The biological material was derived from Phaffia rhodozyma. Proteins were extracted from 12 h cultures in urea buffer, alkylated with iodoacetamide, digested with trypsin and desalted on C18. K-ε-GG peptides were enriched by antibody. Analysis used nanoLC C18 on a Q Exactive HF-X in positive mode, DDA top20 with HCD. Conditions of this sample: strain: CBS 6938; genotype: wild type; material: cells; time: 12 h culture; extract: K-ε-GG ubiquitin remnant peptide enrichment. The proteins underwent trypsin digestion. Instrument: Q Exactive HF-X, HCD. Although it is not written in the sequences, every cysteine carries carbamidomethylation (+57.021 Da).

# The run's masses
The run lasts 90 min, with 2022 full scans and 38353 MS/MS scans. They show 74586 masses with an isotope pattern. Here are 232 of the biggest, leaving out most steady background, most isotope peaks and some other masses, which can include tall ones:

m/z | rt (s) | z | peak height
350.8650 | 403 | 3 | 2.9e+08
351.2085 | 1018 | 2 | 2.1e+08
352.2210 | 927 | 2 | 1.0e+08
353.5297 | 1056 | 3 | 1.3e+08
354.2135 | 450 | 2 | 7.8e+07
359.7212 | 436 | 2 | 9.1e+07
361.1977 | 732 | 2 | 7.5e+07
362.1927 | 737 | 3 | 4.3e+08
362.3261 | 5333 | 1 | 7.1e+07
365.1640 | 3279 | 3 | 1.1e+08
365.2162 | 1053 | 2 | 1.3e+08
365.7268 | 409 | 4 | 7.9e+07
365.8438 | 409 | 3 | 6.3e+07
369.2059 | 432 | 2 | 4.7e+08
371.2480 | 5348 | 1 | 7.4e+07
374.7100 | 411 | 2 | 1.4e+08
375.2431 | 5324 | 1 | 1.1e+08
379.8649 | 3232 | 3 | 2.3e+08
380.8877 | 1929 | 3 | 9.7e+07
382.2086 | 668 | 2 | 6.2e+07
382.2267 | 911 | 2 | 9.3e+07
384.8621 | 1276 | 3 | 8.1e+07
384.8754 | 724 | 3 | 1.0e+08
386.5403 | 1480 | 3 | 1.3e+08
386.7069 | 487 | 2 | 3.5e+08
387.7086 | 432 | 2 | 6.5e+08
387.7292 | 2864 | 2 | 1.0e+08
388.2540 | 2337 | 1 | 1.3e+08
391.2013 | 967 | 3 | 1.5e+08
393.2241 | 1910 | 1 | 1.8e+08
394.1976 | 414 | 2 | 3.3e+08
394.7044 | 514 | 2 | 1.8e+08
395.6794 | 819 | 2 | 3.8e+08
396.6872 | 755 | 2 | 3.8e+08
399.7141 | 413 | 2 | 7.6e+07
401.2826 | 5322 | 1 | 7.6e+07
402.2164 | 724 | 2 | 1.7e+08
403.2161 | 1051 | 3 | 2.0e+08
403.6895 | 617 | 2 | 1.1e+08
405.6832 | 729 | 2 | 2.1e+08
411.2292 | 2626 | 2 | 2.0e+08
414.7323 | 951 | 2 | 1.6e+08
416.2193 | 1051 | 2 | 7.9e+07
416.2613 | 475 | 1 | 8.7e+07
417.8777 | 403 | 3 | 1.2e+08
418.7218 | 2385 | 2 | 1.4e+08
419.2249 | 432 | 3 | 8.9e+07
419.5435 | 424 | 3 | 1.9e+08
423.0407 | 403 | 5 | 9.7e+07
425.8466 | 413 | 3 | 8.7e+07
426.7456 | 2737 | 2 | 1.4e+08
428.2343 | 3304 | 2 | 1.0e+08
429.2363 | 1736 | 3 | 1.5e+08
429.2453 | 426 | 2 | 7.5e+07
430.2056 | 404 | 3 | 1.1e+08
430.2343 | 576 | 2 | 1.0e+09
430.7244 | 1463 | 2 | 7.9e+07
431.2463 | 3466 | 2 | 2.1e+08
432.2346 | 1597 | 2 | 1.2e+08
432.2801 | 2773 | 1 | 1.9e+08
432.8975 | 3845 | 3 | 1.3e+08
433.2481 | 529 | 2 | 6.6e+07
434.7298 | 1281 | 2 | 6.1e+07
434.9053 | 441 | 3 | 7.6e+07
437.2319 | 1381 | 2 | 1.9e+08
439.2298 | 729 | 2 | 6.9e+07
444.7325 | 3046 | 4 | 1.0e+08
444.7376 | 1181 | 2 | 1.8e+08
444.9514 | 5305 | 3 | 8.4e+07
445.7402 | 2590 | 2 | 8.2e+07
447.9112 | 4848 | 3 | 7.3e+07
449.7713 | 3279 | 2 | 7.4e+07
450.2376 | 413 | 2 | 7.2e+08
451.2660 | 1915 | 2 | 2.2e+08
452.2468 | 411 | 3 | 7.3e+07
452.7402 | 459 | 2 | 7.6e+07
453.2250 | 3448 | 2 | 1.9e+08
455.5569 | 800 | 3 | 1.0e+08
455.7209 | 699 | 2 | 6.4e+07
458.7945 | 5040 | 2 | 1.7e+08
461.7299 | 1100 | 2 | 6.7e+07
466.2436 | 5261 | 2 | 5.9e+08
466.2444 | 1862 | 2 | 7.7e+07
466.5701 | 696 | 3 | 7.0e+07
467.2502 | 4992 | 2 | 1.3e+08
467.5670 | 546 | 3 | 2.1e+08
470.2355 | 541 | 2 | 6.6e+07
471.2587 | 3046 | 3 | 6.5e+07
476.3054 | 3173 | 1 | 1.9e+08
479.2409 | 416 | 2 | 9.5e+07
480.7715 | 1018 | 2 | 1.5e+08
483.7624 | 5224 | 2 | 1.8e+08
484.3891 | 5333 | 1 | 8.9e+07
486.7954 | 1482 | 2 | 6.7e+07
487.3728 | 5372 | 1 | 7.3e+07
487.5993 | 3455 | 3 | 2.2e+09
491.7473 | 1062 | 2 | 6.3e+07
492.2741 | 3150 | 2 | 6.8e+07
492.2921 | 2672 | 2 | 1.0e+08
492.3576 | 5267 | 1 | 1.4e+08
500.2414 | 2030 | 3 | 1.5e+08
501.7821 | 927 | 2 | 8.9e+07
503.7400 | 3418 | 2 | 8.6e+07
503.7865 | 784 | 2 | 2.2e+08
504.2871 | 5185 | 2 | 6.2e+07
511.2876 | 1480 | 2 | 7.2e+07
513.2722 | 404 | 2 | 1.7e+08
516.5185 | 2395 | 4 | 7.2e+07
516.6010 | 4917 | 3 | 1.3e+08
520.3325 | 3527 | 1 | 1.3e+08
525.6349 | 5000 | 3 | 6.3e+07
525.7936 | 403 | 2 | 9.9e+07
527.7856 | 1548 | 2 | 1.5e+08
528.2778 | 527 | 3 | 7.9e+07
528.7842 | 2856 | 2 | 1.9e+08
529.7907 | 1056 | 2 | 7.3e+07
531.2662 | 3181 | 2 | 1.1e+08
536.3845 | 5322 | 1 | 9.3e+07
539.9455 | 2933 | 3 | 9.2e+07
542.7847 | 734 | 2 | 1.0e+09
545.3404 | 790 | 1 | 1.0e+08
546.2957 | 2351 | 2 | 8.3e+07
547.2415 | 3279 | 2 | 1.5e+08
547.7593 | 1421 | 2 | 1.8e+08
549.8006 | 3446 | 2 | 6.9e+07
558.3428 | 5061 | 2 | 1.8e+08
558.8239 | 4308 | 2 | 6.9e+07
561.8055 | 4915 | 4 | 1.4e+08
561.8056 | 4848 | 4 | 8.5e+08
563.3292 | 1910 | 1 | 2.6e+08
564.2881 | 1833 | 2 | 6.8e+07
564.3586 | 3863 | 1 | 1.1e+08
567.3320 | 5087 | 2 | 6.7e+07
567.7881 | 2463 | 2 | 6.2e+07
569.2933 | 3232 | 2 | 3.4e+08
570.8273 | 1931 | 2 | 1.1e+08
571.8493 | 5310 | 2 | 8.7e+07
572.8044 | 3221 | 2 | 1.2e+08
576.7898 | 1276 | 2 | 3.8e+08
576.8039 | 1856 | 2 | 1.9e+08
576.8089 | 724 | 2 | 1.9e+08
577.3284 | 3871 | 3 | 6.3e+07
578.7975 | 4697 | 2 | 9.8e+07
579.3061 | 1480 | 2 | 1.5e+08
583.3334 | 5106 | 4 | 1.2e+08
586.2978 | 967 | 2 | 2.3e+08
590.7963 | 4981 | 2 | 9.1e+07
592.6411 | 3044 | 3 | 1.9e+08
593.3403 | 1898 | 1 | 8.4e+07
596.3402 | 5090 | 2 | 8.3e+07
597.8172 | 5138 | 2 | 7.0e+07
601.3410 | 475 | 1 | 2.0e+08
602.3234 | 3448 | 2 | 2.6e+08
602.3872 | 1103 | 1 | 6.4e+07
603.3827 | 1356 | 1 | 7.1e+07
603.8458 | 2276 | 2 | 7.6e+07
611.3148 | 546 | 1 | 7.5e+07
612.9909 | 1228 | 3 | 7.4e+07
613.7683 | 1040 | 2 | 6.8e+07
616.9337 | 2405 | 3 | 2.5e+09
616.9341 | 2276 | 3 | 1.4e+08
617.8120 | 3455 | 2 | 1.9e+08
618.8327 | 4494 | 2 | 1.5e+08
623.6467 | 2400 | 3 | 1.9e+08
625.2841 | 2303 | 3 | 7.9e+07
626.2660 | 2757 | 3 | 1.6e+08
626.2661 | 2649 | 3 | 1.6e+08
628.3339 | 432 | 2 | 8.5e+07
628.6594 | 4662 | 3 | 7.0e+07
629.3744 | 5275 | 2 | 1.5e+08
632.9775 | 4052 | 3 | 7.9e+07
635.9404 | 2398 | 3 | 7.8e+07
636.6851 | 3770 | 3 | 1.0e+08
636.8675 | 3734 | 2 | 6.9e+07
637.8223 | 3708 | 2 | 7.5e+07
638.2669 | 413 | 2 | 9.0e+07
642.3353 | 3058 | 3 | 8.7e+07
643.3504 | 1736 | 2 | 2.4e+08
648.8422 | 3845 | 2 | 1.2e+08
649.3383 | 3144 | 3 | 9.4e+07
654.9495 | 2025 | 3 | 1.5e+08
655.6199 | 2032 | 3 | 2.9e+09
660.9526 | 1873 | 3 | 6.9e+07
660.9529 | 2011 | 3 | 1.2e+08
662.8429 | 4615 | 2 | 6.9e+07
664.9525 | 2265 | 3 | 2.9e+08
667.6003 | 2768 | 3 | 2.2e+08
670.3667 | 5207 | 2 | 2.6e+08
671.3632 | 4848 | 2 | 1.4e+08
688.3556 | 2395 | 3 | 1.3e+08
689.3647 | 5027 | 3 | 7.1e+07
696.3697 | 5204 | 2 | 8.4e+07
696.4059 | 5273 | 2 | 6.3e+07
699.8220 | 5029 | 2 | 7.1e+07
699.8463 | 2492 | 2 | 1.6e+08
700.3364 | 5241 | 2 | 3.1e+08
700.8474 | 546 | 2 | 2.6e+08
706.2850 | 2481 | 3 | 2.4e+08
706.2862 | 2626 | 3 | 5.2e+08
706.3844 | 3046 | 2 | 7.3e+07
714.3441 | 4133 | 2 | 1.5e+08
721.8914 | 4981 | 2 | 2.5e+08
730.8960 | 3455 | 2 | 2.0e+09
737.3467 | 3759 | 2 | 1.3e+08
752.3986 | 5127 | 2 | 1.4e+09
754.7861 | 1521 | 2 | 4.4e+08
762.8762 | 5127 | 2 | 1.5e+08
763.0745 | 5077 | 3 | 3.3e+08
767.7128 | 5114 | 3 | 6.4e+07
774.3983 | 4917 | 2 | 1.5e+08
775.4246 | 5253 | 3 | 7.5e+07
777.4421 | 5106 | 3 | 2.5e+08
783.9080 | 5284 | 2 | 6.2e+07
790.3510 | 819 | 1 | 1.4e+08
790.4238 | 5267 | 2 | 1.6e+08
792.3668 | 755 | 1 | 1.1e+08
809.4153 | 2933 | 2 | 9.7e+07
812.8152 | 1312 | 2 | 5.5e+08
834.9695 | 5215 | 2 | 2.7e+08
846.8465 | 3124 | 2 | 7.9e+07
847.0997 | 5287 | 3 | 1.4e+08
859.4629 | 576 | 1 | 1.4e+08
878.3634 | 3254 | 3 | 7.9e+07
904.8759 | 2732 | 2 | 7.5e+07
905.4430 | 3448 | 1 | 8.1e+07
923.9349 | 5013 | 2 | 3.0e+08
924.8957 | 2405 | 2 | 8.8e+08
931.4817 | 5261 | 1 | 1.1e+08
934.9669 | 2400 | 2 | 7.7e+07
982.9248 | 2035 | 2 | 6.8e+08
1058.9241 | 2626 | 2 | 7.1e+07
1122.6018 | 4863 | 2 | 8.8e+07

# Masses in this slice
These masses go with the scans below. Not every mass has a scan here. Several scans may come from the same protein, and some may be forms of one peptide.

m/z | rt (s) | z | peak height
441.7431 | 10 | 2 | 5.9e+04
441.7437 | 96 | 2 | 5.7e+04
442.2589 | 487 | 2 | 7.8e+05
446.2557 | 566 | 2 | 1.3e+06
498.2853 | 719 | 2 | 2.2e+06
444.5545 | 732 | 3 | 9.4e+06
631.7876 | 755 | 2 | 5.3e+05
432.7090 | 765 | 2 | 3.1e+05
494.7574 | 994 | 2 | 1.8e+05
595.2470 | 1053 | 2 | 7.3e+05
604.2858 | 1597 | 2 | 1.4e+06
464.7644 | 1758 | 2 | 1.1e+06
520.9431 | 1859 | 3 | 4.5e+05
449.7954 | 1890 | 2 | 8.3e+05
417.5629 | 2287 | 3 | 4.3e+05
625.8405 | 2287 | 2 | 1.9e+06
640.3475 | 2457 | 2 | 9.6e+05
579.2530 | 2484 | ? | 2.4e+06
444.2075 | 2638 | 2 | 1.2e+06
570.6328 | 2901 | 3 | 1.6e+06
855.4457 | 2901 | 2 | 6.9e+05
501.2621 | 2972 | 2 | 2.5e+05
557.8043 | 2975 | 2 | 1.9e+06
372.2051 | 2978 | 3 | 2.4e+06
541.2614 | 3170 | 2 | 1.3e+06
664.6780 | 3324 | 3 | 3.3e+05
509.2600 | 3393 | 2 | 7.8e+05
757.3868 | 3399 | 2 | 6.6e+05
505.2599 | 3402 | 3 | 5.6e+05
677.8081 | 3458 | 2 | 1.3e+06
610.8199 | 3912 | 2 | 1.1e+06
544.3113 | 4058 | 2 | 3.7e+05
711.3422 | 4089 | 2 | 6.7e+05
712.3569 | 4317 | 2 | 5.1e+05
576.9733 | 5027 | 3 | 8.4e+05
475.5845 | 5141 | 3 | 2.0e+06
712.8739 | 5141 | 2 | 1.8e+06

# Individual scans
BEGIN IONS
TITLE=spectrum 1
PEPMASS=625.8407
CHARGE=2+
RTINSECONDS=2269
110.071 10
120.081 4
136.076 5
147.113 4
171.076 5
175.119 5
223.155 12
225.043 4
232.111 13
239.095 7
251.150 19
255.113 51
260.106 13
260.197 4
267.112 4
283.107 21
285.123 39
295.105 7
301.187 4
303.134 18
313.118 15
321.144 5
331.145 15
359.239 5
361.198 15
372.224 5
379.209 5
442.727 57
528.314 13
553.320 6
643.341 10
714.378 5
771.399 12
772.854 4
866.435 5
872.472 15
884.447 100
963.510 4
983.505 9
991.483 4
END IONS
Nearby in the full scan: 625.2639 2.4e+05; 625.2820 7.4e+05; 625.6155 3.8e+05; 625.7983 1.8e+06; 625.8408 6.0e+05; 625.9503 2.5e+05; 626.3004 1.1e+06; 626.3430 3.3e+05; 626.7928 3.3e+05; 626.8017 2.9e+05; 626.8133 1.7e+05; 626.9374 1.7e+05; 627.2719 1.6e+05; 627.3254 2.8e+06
Top candidate: HLQPLGSEEIK
Posterior probability: 90%
Not ruled out: n/a
Peaks accounted for: 251.150 [b2], 872.472 [y8], 361.198 [b3-H2O], 223.155 [a2], 110.071 [imm. H], 983.505 [y9-NH3], 379.209 [b3], 147.113 [y1], 260.197 [y2], 991.483 [b9]

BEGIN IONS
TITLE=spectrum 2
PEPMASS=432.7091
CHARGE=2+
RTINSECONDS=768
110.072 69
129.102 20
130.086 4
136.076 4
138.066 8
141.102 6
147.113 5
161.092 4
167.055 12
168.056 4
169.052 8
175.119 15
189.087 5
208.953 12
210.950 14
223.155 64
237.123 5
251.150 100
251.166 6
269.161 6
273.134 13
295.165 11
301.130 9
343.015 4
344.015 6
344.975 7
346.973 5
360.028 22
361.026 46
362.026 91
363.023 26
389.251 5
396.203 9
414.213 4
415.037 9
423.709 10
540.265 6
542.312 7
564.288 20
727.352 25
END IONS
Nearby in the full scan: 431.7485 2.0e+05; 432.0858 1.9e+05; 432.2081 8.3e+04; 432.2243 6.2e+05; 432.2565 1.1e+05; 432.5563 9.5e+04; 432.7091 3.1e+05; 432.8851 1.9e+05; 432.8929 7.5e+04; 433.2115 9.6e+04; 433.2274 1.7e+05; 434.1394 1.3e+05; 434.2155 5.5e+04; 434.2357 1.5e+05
Top candidate: unassigned

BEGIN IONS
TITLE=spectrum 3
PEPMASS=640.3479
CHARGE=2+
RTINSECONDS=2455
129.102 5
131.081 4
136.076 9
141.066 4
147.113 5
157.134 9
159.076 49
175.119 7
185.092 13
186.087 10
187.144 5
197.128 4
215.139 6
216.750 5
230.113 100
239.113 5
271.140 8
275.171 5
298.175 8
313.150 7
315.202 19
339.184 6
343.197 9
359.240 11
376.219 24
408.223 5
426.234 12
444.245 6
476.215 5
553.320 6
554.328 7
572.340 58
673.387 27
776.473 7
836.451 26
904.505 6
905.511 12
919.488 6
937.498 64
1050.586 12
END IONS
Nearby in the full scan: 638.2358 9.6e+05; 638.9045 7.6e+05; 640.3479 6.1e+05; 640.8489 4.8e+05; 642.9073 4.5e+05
Top candidate: TGAITYTPVTQK
Posterior probability: 99%
Not ruled out: n/a
Peaks accounted for: 230.113 [b3], 937.498 [y8], 572.340 [y5], 159.076 [b2], 673.387 [y6], 836.451 [y7], 376.219 [y3], 315.202 [a4], 426.234 [b5-H2O], 1050.586 [y9], 136.076 [imm. Y], 343.197 [b4], 298.175 [int. TPV], 554.328 [y5-H2O], 919.488 [y8-H2O], 444.245 [b5], 215.139 [int. IT], 147.113 [y1], 129.102 [y1-H2O], 187.144 [int. IT-CO], 275.171 [y2], 197.128 [int. PV], 141.066 [b2-H2O], 131.081 [a2]

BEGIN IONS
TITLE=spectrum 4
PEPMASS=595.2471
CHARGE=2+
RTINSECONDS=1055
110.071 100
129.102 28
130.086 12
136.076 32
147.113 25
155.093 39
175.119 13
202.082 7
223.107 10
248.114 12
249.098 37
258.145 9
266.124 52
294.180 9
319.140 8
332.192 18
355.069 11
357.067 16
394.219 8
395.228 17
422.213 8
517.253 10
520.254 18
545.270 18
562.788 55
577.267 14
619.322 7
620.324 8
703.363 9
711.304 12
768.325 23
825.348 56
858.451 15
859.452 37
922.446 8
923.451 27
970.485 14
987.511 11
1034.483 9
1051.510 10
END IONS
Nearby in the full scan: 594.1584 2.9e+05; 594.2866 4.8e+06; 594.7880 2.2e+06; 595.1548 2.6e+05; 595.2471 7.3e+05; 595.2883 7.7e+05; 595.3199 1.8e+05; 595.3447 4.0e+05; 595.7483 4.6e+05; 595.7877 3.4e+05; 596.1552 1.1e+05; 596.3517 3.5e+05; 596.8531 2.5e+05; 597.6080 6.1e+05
Top candidate: GGSYGGGGGSYDR
Posterior probability: 90%
Not ruled out: n/a
Peaks accounted for: 825.348 [y9], 136.076 [imm. Y], 768.325 [y8], 175.119 [y1], 711.304 [y7], 202.082 [b3]

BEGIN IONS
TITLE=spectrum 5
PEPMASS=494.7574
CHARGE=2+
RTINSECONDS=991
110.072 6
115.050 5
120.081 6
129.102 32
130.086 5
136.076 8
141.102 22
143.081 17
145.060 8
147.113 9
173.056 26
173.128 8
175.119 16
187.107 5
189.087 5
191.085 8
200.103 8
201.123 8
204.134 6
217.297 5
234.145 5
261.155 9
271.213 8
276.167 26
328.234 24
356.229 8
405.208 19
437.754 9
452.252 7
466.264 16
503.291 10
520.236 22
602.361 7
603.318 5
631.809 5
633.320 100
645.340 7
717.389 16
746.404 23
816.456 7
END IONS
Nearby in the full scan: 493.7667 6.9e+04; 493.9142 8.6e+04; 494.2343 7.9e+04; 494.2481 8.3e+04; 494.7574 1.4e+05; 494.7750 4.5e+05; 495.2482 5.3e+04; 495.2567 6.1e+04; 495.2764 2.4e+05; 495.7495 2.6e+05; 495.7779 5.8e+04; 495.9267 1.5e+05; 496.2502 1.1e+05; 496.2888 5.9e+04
Top candidate: unidentified

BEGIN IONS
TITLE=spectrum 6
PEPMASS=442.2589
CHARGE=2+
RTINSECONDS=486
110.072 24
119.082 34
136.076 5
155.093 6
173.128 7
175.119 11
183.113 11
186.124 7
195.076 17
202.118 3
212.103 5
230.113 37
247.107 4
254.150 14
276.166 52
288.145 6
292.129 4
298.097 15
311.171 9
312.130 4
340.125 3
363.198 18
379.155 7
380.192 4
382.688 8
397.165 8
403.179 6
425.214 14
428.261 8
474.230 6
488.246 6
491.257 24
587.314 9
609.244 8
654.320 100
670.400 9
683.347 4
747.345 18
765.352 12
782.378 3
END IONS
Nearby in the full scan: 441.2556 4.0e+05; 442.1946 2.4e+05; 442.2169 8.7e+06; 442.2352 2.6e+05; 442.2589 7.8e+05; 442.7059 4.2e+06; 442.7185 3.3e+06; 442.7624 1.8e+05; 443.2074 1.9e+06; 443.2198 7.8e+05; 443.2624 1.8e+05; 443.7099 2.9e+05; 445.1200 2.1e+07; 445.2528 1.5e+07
Top candidate: NVK[GG]GPVR
Posterior probability: 90%
Not ruled out: n/a
Peaks accounted for: 175.119 [y1], 670.400 [y5], 428.261 [y4], 186.124 [a2]
Probably co-isolated: HCVPDTR/2 at m/z 442.71, with 276.166 [y2], 298.097 [b2], 397.165 [b3], 488.246 [y4], 587.314 [y5], 609.244 [b5], 747.345 [y6]

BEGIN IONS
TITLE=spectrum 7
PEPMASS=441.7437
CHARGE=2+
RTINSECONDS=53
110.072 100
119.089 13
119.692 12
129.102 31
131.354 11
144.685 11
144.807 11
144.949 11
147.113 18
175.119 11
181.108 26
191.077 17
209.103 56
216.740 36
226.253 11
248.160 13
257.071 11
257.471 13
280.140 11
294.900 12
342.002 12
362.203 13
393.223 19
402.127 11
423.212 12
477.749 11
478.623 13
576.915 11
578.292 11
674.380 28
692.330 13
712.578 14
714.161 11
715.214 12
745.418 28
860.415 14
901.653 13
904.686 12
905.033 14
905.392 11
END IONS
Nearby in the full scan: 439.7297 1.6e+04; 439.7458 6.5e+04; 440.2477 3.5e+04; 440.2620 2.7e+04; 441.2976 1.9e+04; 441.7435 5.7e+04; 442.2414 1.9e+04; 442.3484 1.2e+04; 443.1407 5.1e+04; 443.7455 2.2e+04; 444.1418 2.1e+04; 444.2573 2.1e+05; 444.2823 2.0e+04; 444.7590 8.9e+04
Top candidate: HAAIQNTK
Posterior probability: 99%
Not ruled out: n/a
Peaks accounted for: 110.072 [imm. H], 209.103 [b2], 129.102 [y1-H2O], 745.418 [y7], 674.380 [y6], 181.108 [a2], 393.223 [b4], 147.113 [y1], 248.160 [y2], 362.203 [y3], 280.140 [b3]

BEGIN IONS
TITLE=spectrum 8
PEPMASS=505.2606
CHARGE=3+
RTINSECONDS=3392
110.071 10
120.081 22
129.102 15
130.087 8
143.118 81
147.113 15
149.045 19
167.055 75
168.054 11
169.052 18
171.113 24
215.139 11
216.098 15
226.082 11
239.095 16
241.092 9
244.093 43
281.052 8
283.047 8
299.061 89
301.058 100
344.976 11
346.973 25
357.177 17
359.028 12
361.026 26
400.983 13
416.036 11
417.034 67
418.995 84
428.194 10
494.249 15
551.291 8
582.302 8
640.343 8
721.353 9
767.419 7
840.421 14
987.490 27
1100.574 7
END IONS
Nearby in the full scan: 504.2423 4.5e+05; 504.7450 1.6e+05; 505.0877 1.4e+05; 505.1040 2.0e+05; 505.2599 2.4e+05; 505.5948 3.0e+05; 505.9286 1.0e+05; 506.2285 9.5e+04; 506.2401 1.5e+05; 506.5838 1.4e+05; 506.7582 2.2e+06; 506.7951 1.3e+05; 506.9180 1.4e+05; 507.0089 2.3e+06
Top candidate: AVNEIFAEHNIEK
Posterior probability: 99%
Not ruled out: n/a
Peaks accounted for: 143.118 [a2], 987.490 [y8], 171.113 [b2], 120.081 [imm. F], 357.177 [int. NEI], 129.102 [y1-H2O], 494.249 [y8²⁺], 147.113 [y1], 840.421 [y7], 110.071 [imm. H], 640.343 [y5], 130.087 [y1-NH3], 1100.574 [y9]

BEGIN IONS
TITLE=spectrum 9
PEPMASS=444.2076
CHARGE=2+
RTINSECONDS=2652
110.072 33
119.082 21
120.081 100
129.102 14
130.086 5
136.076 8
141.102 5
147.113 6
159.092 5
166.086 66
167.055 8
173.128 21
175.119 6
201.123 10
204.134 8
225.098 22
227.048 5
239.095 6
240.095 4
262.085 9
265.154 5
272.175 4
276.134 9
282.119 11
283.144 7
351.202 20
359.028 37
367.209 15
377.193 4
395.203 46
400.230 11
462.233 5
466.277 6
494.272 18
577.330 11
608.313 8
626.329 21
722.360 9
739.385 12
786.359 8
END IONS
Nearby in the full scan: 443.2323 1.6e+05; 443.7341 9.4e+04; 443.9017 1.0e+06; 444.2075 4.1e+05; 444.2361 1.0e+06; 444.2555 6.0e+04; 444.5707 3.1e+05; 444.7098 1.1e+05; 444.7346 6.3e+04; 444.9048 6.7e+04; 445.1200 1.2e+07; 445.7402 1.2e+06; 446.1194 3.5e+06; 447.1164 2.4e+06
Top candidate: TCFQFGK
Posterior probability: 99%
Not ruled out: n/a
Peaks accounted for: 120.081 [imm. F], 626.329 [y5], 351.202 [y3], 129.102 [y1-H2O], 262.085 [b2], 204.134 [y2], 786.359 [y6], 147.113 [y1], 462.233 [y4-NH3], 130.086 [y1-NH3]

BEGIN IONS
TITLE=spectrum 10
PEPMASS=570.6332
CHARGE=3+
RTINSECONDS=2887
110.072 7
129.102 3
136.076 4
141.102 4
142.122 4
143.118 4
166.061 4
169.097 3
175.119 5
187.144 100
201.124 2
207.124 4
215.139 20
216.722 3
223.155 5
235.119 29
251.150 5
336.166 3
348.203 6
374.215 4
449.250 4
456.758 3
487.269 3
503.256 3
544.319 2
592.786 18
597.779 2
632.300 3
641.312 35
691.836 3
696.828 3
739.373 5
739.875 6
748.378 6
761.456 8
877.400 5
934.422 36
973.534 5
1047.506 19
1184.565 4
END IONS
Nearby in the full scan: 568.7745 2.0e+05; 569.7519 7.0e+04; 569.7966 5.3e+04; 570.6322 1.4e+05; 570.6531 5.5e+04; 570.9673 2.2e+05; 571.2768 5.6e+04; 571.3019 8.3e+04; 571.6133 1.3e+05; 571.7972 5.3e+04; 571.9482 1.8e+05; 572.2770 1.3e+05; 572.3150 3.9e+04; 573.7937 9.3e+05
Top candidate: TILTPHIGGSTEEAQR
Posterior probability: 99%
Not ruled out: n/a
Peaks accounted for: 187.144 [a2], 934.422 [y9], 641.312 [y12²⁺], 235.119 [int. PH], 215.139 [b2], 1047.506 [y10], 592.786 [y11²⁺], 110.072 [imm. H], 739.875 [y14-H2O²⁺ isotope], 748.378 [y14²⁺], 348.203 [int. PHI], 877.400 [y8], 739.373 [y14-H2O²⁺], 251.150 [int. HI], 223.155 [int. HI-CO], 175.119 [y1], 449.250 [int. LTPH], 1184.565 [y11], 207.124 [int. PH-CO], 374.215 [y3], 503.256 [y4], 632.300 [y5], 336.166 [int. TPH], 691.836 [y13²⁺]

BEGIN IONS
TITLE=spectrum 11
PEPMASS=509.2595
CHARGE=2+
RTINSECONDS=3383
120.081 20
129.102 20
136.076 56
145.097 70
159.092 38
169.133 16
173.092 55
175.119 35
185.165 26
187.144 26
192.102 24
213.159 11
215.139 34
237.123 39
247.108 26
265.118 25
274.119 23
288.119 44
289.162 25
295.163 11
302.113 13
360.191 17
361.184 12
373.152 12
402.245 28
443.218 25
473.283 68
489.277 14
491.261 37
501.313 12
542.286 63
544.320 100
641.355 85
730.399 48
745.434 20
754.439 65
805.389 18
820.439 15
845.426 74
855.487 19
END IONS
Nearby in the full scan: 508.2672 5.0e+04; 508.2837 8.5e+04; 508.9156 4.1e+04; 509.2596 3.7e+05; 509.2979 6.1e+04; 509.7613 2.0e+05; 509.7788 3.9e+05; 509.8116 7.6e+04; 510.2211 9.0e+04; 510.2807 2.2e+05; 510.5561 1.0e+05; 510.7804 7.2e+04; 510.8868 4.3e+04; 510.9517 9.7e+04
Top candidate: TADWAAIGGR
Posterior probability: 99%
Not ruled out: n/a
Peaks accounted for: 544.320 [y6], 845.426 [y8], 145.097 [a2], 473.283 [y5], 173.092 [b2], 730.399 [y7], 288.119 [b3], 159.092 [imm. W], 175.119 [y1], 402.245 [y4], 289.162 [y3], 274.119 [int. DW-CO], 302.113 [int. DW], 373.152 [int. ADW]

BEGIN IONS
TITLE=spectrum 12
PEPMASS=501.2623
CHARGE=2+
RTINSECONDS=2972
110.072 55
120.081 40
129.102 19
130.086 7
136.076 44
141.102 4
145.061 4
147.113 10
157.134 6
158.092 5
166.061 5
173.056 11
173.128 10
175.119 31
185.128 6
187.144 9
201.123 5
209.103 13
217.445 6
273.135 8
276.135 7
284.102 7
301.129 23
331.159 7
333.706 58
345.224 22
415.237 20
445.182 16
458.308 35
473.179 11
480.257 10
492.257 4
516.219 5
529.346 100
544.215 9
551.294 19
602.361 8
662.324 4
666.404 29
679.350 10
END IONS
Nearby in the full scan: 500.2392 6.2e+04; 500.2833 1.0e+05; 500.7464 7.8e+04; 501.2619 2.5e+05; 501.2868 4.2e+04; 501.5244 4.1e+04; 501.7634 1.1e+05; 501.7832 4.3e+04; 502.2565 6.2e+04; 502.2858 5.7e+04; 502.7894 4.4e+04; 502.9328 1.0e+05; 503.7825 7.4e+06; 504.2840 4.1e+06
Top candidate: GDYHAIGIR
Posterior probability: 99%
Not ruled out: n/a
Peaks accounted for: 529.346 [y5], 333.706 [y6²⁺], 110.072 [imm. H], 136.076 [imm. Y], 458.308 [y4], 175.119 [y1], 666.404 [y6], 301.129 [int. YH], 345.224 [y3], 415.237 [y7²⁺], 445.182 [a4], 209.103 [int. HA], 173.056 [b2], 473.179 [b4], 544.215 [b5], 273.135 [int. YH-CO], 185.128 [int. AI], 157.134 [int. AI-CO], 516.219 [a5], 158.092 [y1-NH3], 145.061 [a2], 492.257 [parent-H2O²⁺]

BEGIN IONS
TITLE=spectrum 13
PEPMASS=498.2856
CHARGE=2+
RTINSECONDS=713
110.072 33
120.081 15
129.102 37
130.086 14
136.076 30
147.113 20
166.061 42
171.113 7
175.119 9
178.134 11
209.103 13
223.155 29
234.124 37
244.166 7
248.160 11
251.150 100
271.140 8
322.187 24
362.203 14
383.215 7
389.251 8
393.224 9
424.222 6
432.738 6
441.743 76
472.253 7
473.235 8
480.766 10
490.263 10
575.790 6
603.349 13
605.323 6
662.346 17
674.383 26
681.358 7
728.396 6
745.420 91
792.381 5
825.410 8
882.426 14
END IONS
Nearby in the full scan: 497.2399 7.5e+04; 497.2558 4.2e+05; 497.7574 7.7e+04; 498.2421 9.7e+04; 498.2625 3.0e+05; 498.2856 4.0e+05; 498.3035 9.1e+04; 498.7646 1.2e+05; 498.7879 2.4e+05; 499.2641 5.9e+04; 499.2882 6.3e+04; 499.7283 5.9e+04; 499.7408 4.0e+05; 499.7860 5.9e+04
Relative to scan 7, this peptide measures about 113.08 Da heavier. The peaks in common include that scan's y1, y2, y3, y6 and y7. Shifted by that mass: scan 7's b2 to 322.187 (b3 here), b3 to 393.224 (b4 here).
Top candidate: LHAAIQNTK
Posterior probability: 99%
Not ruled out: n/a
Peaks accounted for: 251.150 [b2], 745.420 [y7], 441.743 [y8²⁺], 129.102 [y1-H2O], 110.072 [imm. H], 223.155 [a2], 674.383 [y6], 322.187 [b3], 147.113 [y1], 362.203 [y3], 130.086 [y1-NH3], 603.349 [y5], 209.103 [int. HA], 248.160 [y2], 490.263 [y4], 393.224 [b4], 473.235 [y4-NH3], 472.253 [y4-H2O], 728.396 [y7-NH3], 432.738 [y8-H2O²⁺]

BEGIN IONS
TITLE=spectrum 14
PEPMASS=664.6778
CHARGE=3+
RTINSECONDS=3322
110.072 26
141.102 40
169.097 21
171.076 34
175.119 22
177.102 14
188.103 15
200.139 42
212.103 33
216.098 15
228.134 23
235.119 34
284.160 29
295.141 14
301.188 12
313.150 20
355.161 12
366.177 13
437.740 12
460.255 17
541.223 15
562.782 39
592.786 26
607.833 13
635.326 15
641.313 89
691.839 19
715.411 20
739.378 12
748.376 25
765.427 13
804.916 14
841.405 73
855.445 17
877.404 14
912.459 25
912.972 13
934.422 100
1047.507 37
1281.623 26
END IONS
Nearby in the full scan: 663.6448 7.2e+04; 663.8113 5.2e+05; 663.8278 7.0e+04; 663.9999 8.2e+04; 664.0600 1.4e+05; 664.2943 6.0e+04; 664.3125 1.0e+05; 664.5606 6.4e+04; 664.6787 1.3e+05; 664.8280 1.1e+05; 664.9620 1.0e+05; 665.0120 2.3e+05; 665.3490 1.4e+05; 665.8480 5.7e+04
Against scan 10, the neutral mass is about 282.13 Da heavier. Recurring here: scan 10's y1, y8, y9, y10, y11²⁺, y12²⁺, y13²⁺ and y14²⁺.
Top candidate: APNTILTPHIGGSTEEAQR
Posterior probability: 99%
Not ruled out: n/a
Peaks accounted for: 934.422 [y9], 641.313 [y12²⁺], 141.102 [a2], 1047.507 [y10], 235.119 [int. PH], 212.103 [int. PN], 110.072 [imm. H], 592.786 [y11²⁺], 1281.623 [y12], 748.376 [y14²⁺], 912.459 [y17²⁺], 228.134 [int. IGG], 175.119 [y1], 169.097 [b2], 313.150 [int. PNT], 691.839 [y13²⁺], 855.445 [y16²⁺], 216.098 [int. NT], 188.103 [int. NT-CO], 877.404 [y8], 295.141 [int. PNT-H2O], 804.916 [y15²⁺], 366.177 [b4-H2O], 739.378 [y14-H2O²⁺]

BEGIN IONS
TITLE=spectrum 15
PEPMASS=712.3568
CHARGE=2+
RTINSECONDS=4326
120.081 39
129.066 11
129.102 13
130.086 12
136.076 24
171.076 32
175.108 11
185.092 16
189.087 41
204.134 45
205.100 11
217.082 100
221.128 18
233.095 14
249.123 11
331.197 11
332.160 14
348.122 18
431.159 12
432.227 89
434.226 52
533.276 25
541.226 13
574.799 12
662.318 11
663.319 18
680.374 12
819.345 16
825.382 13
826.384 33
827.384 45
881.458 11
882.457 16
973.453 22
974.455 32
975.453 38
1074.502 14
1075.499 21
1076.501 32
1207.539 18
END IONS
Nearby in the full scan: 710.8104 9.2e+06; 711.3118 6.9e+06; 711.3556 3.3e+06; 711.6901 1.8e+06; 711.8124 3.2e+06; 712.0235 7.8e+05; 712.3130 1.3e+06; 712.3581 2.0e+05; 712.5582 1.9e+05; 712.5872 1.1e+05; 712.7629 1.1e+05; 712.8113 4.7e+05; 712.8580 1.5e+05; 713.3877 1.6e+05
Top candidate: TSSPEEITAGYLR
Posterior probability: 55%
Not ruled out: n/a
Peaks accounted for: 827.384 [b8-H2O], 189.087 [b2], 171.076 [b2-H2O], 136.076 [imm. Y], 973.453 [b10], 680.374 [y6], 574.799 [y10²⁺]
Probably co-isolated: TDMTFYETPMGK/2 at m/z 710.81, with 204.134 [y2], 217.082 [b2], 348.122 [b3], 432.227 [y4], 533.276 [y5], 662.318 [y6], 825.382 [y7]

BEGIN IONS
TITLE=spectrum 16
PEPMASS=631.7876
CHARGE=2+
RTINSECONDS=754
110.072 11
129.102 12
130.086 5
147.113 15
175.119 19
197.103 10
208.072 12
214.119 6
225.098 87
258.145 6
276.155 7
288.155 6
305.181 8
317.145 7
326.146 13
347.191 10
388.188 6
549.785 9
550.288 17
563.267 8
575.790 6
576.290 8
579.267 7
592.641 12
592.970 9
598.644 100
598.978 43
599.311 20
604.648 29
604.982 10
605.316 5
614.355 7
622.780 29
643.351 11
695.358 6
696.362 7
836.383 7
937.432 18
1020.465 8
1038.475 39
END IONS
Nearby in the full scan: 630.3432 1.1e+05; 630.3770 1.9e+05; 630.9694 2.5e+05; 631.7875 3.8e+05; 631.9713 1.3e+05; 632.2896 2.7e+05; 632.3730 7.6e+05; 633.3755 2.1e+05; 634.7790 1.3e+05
Top candidate: SHTTCISEAEK
Posterior probability: 99%
Not ruled out: n/a
Peaks accounted for: 225.098 [b2], 1038.475 [y9], 622.780 [parent-H2O²⁺], 937.432 [y8], 147.113 [y1], 326.146 [b3], 129.102 [y1-H2O], 110.072 [imm. H], 197.103 [a2], 347.191 [y3], 1020.465 [y9-H2O], 563.267 [y5], 579.267 [y10-H2O²⁺], 836.383 [y7], 276.155 [y2], 258.145 [y2-H2O], 130.086 [y1-NH3]

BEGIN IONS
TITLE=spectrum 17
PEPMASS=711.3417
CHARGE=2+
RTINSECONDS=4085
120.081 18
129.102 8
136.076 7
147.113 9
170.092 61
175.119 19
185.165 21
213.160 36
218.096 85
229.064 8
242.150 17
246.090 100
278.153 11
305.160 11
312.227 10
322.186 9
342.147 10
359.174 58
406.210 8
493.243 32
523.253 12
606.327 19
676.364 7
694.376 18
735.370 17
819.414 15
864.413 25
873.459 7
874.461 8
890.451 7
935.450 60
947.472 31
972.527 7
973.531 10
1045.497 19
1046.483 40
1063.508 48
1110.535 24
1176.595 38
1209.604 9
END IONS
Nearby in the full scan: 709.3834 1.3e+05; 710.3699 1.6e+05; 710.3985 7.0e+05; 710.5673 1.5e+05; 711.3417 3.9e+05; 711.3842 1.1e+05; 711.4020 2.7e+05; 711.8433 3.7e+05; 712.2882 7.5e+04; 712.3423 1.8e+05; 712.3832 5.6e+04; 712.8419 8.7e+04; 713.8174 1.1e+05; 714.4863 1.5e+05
Top candidate: NMIQAEELSQMK
Posterior probability: 99%
Not ruled out: n/a
Peaks accounted for: 246.090 [b2], 218.096 [a2], 935.450 [y8], 359.174 [b3], 1063.508 [y9], 1046.483 [y9-NH3], 1176.595 [y10], 493.243 [y4], 864.413 [y7], 1045.497 [y9-H2O], 606.327 [y5], 735.370 [y6], 242.150 [int. IQ], 523.253 [y9-H2O²⁺], 278.153 [y2], 342.147 [b3-NH3], 147.113 [y1], 129.102 [y1-H2O], 406.210 [y3], 229.064 [b2-NH3]
Probably co-isolated: IVVYGAGSAGMGIAR/2 at m/z 711.38, with 175.119 [y1], 213.160 [b2], 312.227 [b3], 819.414 [y9], 890.451 [y10], 947.472 [y11], 1110.535 [y12], 1209.604 [y13]

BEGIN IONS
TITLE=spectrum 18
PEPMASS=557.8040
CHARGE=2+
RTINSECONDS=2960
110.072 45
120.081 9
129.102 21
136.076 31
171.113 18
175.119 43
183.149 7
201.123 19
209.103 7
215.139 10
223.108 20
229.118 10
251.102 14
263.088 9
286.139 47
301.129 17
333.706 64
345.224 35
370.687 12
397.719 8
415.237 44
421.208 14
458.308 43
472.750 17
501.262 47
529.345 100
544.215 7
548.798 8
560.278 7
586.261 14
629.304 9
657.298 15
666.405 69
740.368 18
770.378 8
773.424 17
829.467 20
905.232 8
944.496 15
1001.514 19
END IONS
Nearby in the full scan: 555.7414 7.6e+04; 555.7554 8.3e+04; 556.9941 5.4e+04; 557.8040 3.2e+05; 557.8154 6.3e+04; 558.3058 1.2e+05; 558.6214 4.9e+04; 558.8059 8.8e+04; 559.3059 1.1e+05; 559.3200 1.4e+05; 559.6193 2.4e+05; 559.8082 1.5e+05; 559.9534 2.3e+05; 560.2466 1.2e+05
Against scan 12, the neutral mass is about 113.08 Da heavier. The peaks in common include scan 12's y1, y3, y4, y5, y6, y6²⁺ and y7²⁺. Shifted by that mass: scan 12's b2 to 286.139 (b3 here), b4 to 586.261 (b5 here), b5 to 657.298 (b6 here).
Top candidate: LGDYHAIGIR
Posterior probability: 99%
Not ruled out: n/a
Peaks accounted for: 529.345 [y5], 666.405 [y6], 333.706 [y6²⁺], 286.139 [b3], 501.262 [y9²⁺], 110.072 [imm. H], 415.237 [y7²⁺], 458.308 [y4], 175.119 [y1], 345.224 [y3], 136.076 [imm. Y], 829.467 [y7], 1001.514 [y9], 171.113 [b2], 472.750 [y8²⁺], 301.129 [int. YH], 657.298 [b6], 944.496 [y8], 586.261 [b5], 629.304 [a6], 548.798 [parent-H2O²⁺], 770.378 [b7], 209.103 [int. HA]

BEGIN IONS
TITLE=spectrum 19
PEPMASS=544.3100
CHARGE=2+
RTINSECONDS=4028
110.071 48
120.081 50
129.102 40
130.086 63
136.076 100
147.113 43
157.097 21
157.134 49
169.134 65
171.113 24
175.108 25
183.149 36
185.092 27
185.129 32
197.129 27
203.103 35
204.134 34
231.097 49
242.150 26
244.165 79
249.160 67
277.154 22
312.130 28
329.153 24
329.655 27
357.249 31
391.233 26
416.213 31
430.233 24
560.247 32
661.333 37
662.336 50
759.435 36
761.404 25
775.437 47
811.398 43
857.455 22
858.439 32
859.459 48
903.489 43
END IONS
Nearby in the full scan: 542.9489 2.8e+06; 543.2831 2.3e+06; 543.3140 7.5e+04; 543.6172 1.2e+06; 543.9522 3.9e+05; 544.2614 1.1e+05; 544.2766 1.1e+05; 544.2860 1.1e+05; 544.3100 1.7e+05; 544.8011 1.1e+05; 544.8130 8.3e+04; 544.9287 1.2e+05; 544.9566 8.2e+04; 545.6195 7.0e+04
Top candidate: LAGAAVDVFPK
Posterior probability: 99%
Not ruled out: n/a
Peaks accounted for: 244.165 [y2], 130.086 [y1-NH3], 120.081 [imm. F], 157.134 [a2], 775.437 [y7], 147.113 [y1], 903.489 [y9], 129.102 [y1-H2O], 185.129 [b2], 391.233 [y3], 242.150 [b3]

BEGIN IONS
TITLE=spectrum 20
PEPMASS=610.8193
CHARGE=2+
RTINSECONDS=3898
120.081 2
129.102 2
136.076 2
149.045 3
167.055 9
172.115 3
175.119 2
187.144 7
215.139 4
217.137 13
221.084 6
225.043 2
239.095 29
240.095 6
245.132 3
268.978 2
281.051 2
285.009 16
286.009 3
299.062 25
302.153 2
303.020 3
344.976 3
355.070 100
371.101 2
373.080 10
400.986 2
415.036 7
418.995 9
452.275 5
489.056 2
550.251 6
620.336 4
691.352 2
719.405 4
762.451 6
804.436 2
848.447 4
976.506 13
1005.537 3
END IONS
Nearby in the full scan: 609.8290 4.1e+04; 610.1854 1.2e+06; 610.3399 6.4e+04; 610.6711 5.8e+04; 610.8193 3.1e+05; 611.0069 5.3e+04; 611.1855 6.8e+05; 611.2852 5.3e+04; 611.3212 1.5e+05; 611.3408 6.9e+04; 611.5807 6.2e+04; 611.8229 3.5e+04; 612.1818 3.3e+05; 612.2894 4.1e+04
Top candidate: MIGAEVSSALSR
Posterior probability: 90%
Not ruled out: n/a
Peaks accounted for: 976.506 [y10], 217.137 [a2], 620.336 [y6], 719.405 [y7], 848.447 [y8], 245.132 [b2], 302.153 [b3], 175.119 [y1]

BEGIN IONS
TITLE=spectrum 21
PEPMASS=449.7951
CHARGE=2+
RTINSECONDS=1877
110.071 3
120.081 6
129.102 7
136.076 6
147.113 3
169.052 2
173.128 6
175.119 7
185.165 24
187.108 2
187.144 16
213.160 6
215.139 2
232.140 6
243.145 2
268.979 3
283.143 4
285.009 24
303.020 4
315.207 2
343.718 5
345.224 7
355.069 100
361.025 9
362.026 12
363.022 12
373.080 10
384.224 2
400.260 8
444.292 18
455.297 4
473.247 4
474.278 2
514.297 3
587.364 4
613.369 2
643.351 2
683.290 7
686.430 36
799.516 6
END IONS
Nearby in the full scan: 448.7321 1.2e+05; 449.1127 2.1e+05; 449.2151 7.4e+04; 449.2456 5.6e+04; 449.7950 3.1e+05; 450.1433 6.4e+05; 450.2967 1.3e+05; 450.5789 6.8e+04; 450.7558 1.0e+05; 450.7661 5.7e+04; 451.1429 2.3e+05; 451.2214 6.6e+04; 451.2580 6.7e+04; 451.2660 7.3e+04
Top candidate: VIK[GG]VLGR
Posterior probability: 99%
Not ruled out: n/a
Peaks accounted for: 686.430 [y5], 185.165 [a2], 444.292 [y4], 400.260 [y6²⁺], 345.224 [y3], 175.119 [y1], 213.160 [b2], 232.140 [y2], 799.516 [y6], 343.718 [y5²⁺], 455.297 [b3]

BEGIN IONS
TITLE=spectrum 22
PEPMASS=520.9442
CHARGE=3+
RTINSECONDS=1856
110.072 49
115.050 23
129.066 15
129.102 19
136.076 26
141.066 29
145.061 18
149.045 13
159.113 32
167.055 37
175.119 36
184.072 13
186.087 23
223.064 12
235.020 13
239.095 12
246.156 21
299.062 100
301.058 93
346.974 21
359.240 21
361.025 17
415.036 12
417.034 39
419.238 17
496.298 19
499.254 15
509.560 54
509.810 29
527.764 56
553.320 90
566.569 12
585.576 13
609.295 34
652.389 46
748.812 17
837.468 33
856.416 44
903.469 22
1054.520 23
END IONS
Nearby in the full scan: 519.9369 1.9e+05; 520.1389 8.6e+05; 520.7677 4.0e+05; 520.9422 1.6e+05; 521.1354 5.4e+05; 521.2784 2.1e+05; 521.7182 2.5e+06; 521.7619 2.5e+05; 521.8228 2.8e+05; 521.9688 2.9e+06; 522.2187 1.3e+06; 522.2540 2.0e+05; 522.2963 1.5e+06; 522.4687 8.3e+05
Top candidate: EEVHALHAAIQNTK
Posterior probability: 60%
Not ruled out: n/a
Peaks accounted for: 110.072 [imm. H], 129.102 [y1-H2O]

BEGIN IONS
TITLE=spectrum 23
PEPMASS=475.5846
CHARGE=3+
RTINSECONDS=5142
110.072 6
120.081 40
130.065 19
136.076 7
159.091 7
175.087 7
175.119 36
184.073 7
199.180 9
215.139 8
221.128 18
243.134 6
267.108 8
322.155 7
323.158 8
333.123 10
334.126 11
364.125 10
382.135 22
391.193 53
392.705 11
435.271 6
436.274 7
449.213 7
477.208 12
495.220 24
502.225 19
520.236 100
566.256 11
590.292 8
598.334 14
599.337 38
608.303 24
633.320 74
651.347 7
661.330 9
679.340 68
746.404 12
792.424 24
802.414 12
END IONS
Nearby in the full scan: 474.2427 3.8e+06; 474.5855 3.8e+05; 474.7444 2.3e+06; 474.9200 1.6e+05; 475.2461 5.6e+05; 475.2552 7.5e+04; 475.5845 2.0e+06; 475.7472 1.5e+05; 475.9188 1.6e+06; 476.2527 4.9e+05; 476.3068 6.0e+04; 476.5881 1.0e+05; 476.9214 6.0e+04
Top candidate: EHDILALLESER
Posterior probability: 99%
Not ruled out: n/a
Peaks accounted for: 520.236 [y4], 633.320 [y5], 679.340 [b6], 391.193 [y3], 175.119 [y1], 792.424 [b7], 608.303 [b5], 495.220 [b4], 382.135 [b3], 502.225 [y4-H2O], 477.208 [b4-H2O], 746.404 [y6], 364.125 [b3-H2O], 661.330 [b6-H2O], 267.108 [b2], 590.292 [b5-H2O], 215.139 [int. LE-CO], 651.347 [a6], 243.134 [int. LE], 110.072 [imm. H]

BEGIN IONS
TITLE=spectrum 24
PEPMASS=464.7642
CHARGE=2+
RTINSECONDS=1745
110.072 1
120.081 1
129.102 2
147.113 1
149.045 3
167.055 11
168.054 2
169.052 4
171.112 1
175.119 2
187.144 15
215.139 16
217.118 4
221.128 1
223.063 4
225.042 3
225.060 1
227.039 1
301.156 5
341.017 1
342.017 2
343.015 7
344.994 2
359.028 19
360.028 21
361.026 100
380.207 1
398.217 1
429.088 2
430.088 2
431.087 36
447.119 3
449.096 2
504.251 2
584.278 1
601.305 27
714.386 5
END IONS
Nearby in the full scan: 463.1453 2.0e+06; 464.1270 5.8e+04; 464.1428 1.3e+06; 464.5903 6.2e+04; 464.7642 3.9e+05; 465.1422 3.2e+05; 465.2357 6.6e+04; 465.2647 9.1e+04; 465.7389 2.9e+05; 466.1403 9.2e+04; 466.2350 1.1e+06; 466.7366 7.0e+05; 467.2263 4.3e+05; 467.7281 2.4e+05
Top candidate: TLIPNSQR
Posterior probability: 98%
Not ruled out: n/a
Peaks accounted for: 601.305 [y5], 215.139 [b2], 187.144 [a2], 714.386 [y6], 301.156 [y5²⁺], 175.119 [y1], 504.251 [y4], 584.278 [y5-NH3]

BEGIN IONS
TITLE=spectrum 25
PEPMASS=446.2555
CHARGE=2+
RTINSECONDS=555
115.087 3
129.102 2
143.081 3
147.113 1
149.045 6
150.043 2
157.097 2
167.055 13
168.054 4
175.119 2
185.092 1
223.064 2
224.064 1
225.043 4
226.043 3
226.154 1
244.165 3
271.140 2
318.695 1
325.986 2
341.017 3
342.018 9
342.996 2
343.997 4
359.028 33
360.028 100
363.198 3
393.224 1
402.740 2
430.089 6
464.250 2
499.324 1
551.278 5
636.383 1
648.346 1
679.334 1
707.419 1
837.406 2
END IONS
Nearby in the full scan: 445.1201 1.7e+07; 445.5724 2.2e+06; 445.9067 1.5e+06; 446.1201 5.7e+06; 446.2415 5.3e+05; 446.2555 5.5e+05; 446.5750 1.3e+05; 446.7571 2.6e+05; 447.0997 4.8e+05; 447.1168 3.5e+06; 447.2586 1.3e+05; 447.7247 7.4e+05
Top candidate: SPAHAIAPK
Posterior probability: 90%
Not ruled out: n/a
Peaks accounted for: 244.165 [y2], 129.102 [y1-H2O], 402.740 [y8²⁺], 157.097 [a2], 707.419 [y7], 648.346 [b7], 636.383 [y6], 318.695 [y6²⁺], 185.092 [b2], 147.113 [y1], 499.324 [y5], 226.154 [y2-H2O]

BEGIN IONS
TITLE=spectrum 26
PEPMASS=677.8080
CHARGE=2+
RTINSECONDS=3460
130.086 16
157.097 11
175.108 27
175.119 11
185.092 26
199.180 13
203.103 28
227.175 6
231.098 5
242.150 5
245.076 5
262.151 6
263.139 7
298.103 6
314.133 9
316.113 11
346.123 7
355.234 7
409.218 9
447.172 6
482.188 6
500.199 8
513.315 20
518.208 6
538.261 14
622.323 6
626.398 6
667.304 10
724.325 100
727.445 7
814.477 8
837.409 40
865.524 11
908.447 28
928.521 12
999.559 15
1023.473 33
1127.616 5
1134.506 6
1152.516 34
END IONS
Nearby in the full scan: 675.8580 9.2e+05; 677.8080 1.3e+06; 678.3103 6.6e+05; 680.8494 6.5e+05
Top candidate: TTEDALGEEFSR
Posterior probability: 99%
Not ruled out: n/a
Peaks accounted for: 724.325 [y6], 837.409 [y7], 1152.516 [y10], 1023.473 [y9], 908.447 [y8], 203.103 [b2], 175.108 [a2], 185.092 [b2-H2O], 538.261 [y4], 316.113 [int. EDA], 175.119 [y1], 667.304 [y5], 314.133 [b3-H2O], 409.218 [y3], 500.199 [b5-H2O], 346.123 [int. TED], 447.172 [b4], 262.151 [y2], 518.208 [b5], 298.103 [int. EDA-H2O], 1134.506 [y10-H2O], 231.098 [int. TE], 245.076 [int. ED], 242.150 [int. ALG]

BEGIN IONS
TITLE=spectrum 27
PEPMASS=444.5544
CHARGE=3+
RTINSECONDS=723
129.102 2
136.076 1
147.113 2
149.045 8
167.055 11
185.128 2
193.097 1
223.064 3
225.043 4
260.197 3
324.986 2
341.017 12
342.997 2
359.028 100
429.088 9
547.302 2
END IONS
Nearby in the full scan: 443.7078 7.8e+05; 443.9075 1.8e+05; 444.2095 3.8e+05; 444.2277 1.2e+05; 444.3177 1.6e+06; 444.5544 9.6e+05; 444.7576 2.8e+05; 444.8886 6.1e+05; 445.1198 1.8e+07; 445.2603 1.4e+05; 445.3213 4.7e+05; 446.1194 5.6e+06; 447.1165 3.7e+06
Top candidate: AQGYQVHHYTK
Posterior probability: 60%
Not ruled out: n/a
Peaks accounted for: 147.113 [y1], 129.102 [y1-H2O], 136.076 [imm. Y]

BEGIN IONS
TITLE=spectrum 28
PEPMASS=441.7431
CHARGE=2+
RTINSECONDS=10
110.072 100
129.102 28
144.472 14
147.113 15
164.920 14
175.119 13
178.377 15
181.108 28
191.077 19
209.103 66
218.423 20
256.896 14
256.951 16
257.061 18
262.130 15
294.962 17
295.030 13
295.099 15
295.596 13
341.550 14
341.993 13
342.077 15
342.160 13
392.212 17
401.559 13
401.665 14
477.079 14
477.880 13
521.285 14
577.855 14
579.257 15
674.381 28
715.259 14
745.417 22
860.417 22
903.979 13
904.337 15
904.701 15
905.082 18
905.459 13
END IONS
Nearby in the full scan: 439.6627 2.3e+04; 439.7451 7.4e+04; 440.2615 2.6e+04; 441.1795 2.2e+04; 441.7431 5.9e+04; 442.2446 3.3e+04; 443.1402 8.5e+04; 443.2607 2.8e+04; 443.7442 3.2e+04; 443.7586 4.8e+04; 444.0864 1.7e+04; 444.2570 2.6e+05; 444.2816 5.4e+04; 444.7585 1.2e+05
Same precursor as scan 7. Recurring here: that scan's b2, y1, y6 and y7.
Top candidate: HAAIQNTK
Posterior probability: 95%
Not ruled out: n/a
Peaks accounted for: 110.072 [imm. H], 209.103 [b2], 129.102 [y1-H2O], 181.108 [a2], 674.381 [y6], 745.417 [y7], 262.130 [b3-H2O], 147.113 [y1], 521.285 [b5]

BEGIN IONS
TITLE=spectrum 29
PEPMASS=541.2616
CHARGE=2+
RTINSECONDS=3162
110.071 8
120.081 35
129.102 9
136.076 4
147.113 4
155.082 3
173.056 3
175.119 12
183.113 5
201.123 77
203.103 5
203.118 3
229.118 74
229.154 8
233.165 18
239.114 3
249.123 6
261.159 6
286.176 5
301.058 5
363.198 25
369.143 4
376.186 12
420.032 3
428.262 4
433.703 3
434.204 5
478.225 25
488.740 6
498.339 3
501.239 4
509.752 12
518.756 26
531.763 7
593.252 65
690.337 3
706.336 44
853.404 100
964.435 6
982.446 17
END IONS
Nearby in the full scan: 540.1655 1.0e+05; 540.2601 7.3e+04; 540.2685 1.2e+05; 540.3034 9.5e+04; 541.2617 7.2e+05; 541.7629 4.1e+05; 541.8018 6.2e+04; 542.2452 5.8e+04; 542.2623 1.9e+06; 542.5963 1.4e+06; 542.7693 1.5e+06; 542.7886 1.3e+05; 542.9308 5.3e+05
Top candidate: VEFLDDTSR
Posterior probability: 99%
Not ruled out: n/a
Peaks accounted for: 853.404 [y7], 201.123 [a2], 229.118 [b2], 593.252 [y5], 706.336 [y6], 120.081 [imm. F], 478.225 [y4], 363.198 [y3], 233.165 [int. FL-CO], 982.446 [y8], 376.186 [b3], 175.119 [y1], 964.435 [y8-H2O], 261.159 [int. FL]

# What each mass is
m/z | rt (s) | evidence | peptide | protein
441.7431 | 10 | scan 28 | HAAIQNTK | phosphoglycerate dehydrogenase (A0A0F7SJS4)
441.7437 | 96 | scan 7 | HAAIQNTK | phosphoglycerate dehydrogenase (A0A0F7SJS4)
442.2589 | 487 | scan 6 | NVK[GG]GPVR | 40s ribosomal protein s28 (A0A0F7SN88)
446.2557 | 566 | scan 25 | SPAHAIAPK | Rna-binding domain-containing protein (A0A0F7SIF3)
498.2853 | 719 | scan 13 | LHAAIQNTK | phosphoglycerate dehydrogenase (A0A0F7SJS4)
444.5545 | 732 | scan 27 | AQGYQVHHYTK (uncertain) | phosphoglycerate dehydrogenase (A0A0F7SJS4), if the peptide is right
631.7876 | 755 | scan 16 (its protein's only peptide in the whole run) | SHTTCISEAEK | Nucleolus protein (A0A0F7SUN7) (rests on one peptide)
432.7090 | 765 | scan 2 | unknown | -
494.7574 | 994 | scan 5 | unknown | -
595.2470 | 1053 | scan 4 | GGSYGGGGGSYDR | Rna-binding domain-containing protein (A0A0F7SIF3)
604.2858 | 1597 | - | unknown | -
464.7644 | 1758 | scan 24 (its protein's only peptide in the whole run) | TLIPNSQR | GTP-binding protein (A0A0F7SJQ1) (rests on one peptide)
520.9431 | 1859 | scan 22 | EEVHALHAAIQNTK (uncertain) | phosphoglycerate dehydrogenase (A0A0F7SJS4), if the peptide is right
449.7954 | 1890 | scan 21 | VIK[GG]VLGR | 40s ribosomal protein s28 (A0A0F7SN88)
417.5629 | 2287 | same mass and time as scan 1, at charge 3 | HLQPLGSEEIK | phosphoglycerate dehydrogenase (A0A0F7SJS4)
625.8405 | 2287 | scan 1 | HLQPLGSEEIK | phosphoglycerate dehydrogenase (A0A0F7SJS4)
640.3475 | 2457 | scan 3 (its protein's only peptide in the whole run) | TGAITYTPVTQK | pr1 (rests on one peptide)
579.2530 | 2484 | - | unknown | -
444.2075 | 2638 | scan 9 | TCFQFGK | Uncharacterized conserved protein (Neuroblastoma-amplified protein) (A0A0F7SH56)
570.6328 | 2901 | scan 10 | TILTPHIGGSTEEAQR | phosphoglycerate dehydrogenase (A0A0F7SJS4)
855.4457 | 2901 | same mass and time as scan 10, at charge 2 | TILTPHIGGSTEEAQR | phosphoglycerate dehydrogenase (A0A0F7SJS4)
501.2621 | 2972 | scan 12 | GDYHAIGIR | phosphoglycerate dehydrogenase (A0A0F7SJS4)
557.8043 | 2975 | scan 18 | LGDYHAIGIR | phosphoglycerate dehydrogenase (A0A0F7SJS4)
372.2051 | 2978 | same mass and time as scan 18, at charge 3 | LGDYHAIGIR | phosphoglycerate dehydrogenase (A0A0F7SJS4)
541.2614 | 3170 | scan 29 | VEFLDDTSR | 40s ribosomal protein s28 (A0A0F7SN88)
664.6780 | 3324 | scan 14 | APNTILTPHIGGSTEEAQR | phosphoglycerate dehydrogenase (A0A0F7SJS4)
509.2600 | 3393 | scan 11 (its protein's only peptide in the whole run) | TADWAAIGGR | 5-aminolevulinate synthase, mitochondrial (A0A0F7SGN8) (rests on one peptide)
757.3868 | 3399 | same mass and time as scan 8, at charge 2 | AVNEIFAEHNIEK | phosphoglycerate dehydrogenase (A0A0F7SJS4)
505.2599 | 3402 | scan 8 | AVNEIFAEHNIEK | phosphoglycerate dehydrogenase (A0A0F7SJS4)
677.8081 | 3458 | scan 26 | TTEDALGEEFSR | Rna-binding domain-containing protein (A0A0F7SIF3)
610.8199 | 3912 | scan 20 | MIGAEVSSALSR | phosphoglycerate dehydrogenase (A0A0F7SJS4)
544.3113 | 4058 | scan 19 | LAGAAVDVFPK | phosphoglycerate dehydrogenase (A0A0F7SJS4)
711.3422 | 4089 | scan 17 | NMIQAEELSQMK | phosphoglycerate dehydrogenase (A0A0F7SJS4)
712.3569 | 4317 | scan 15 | TSSPEEITAGYLR (uncertain) | Uncharacterized conserved protein (Neuroblastoma-amplified protein) (A0A0F7SH56), if the peptide is right
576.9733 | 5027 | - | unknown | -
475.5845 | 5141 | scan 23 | EHDILALLESER | 40s ribosomal protein s28 (A0A0F7SN88)
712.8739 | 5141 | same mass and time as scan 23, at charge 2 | EHDILALLESER | 40s ribosomal protein s28 (A0A0F7SN88)

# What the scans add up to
- Scans 1, 7, 8, 10, 12, 13, 14, 17, 18, 19, 20 and 28: 11 peptides of phosphoglycerate dehydrogenase (A0A0F7SJS4, Phaffia rhodozyma). These scans cover residues 91-101, 139-148, 307-318, 346-356, 380-410, 454-466 and 493-501 of its 510 residues. Scans 22 and 27 may belong here too.
- Scans 4, 25 and 26: 3 peptides of Rna-binding domain-containing protein (A0A0F7SIF3, Phaffia rhodozyma). These scans cover residues 101-112, 213-225 and 288-296 of its 312 residues.
- Scans 6, 21, 23 and 29: 4 peptides of 40s ribosomal protein s28 (A0A0F7SN88, Phaffia rhodozyma). These scans cover residues 83-89, 101-109 and 114-132 of its 138 residues.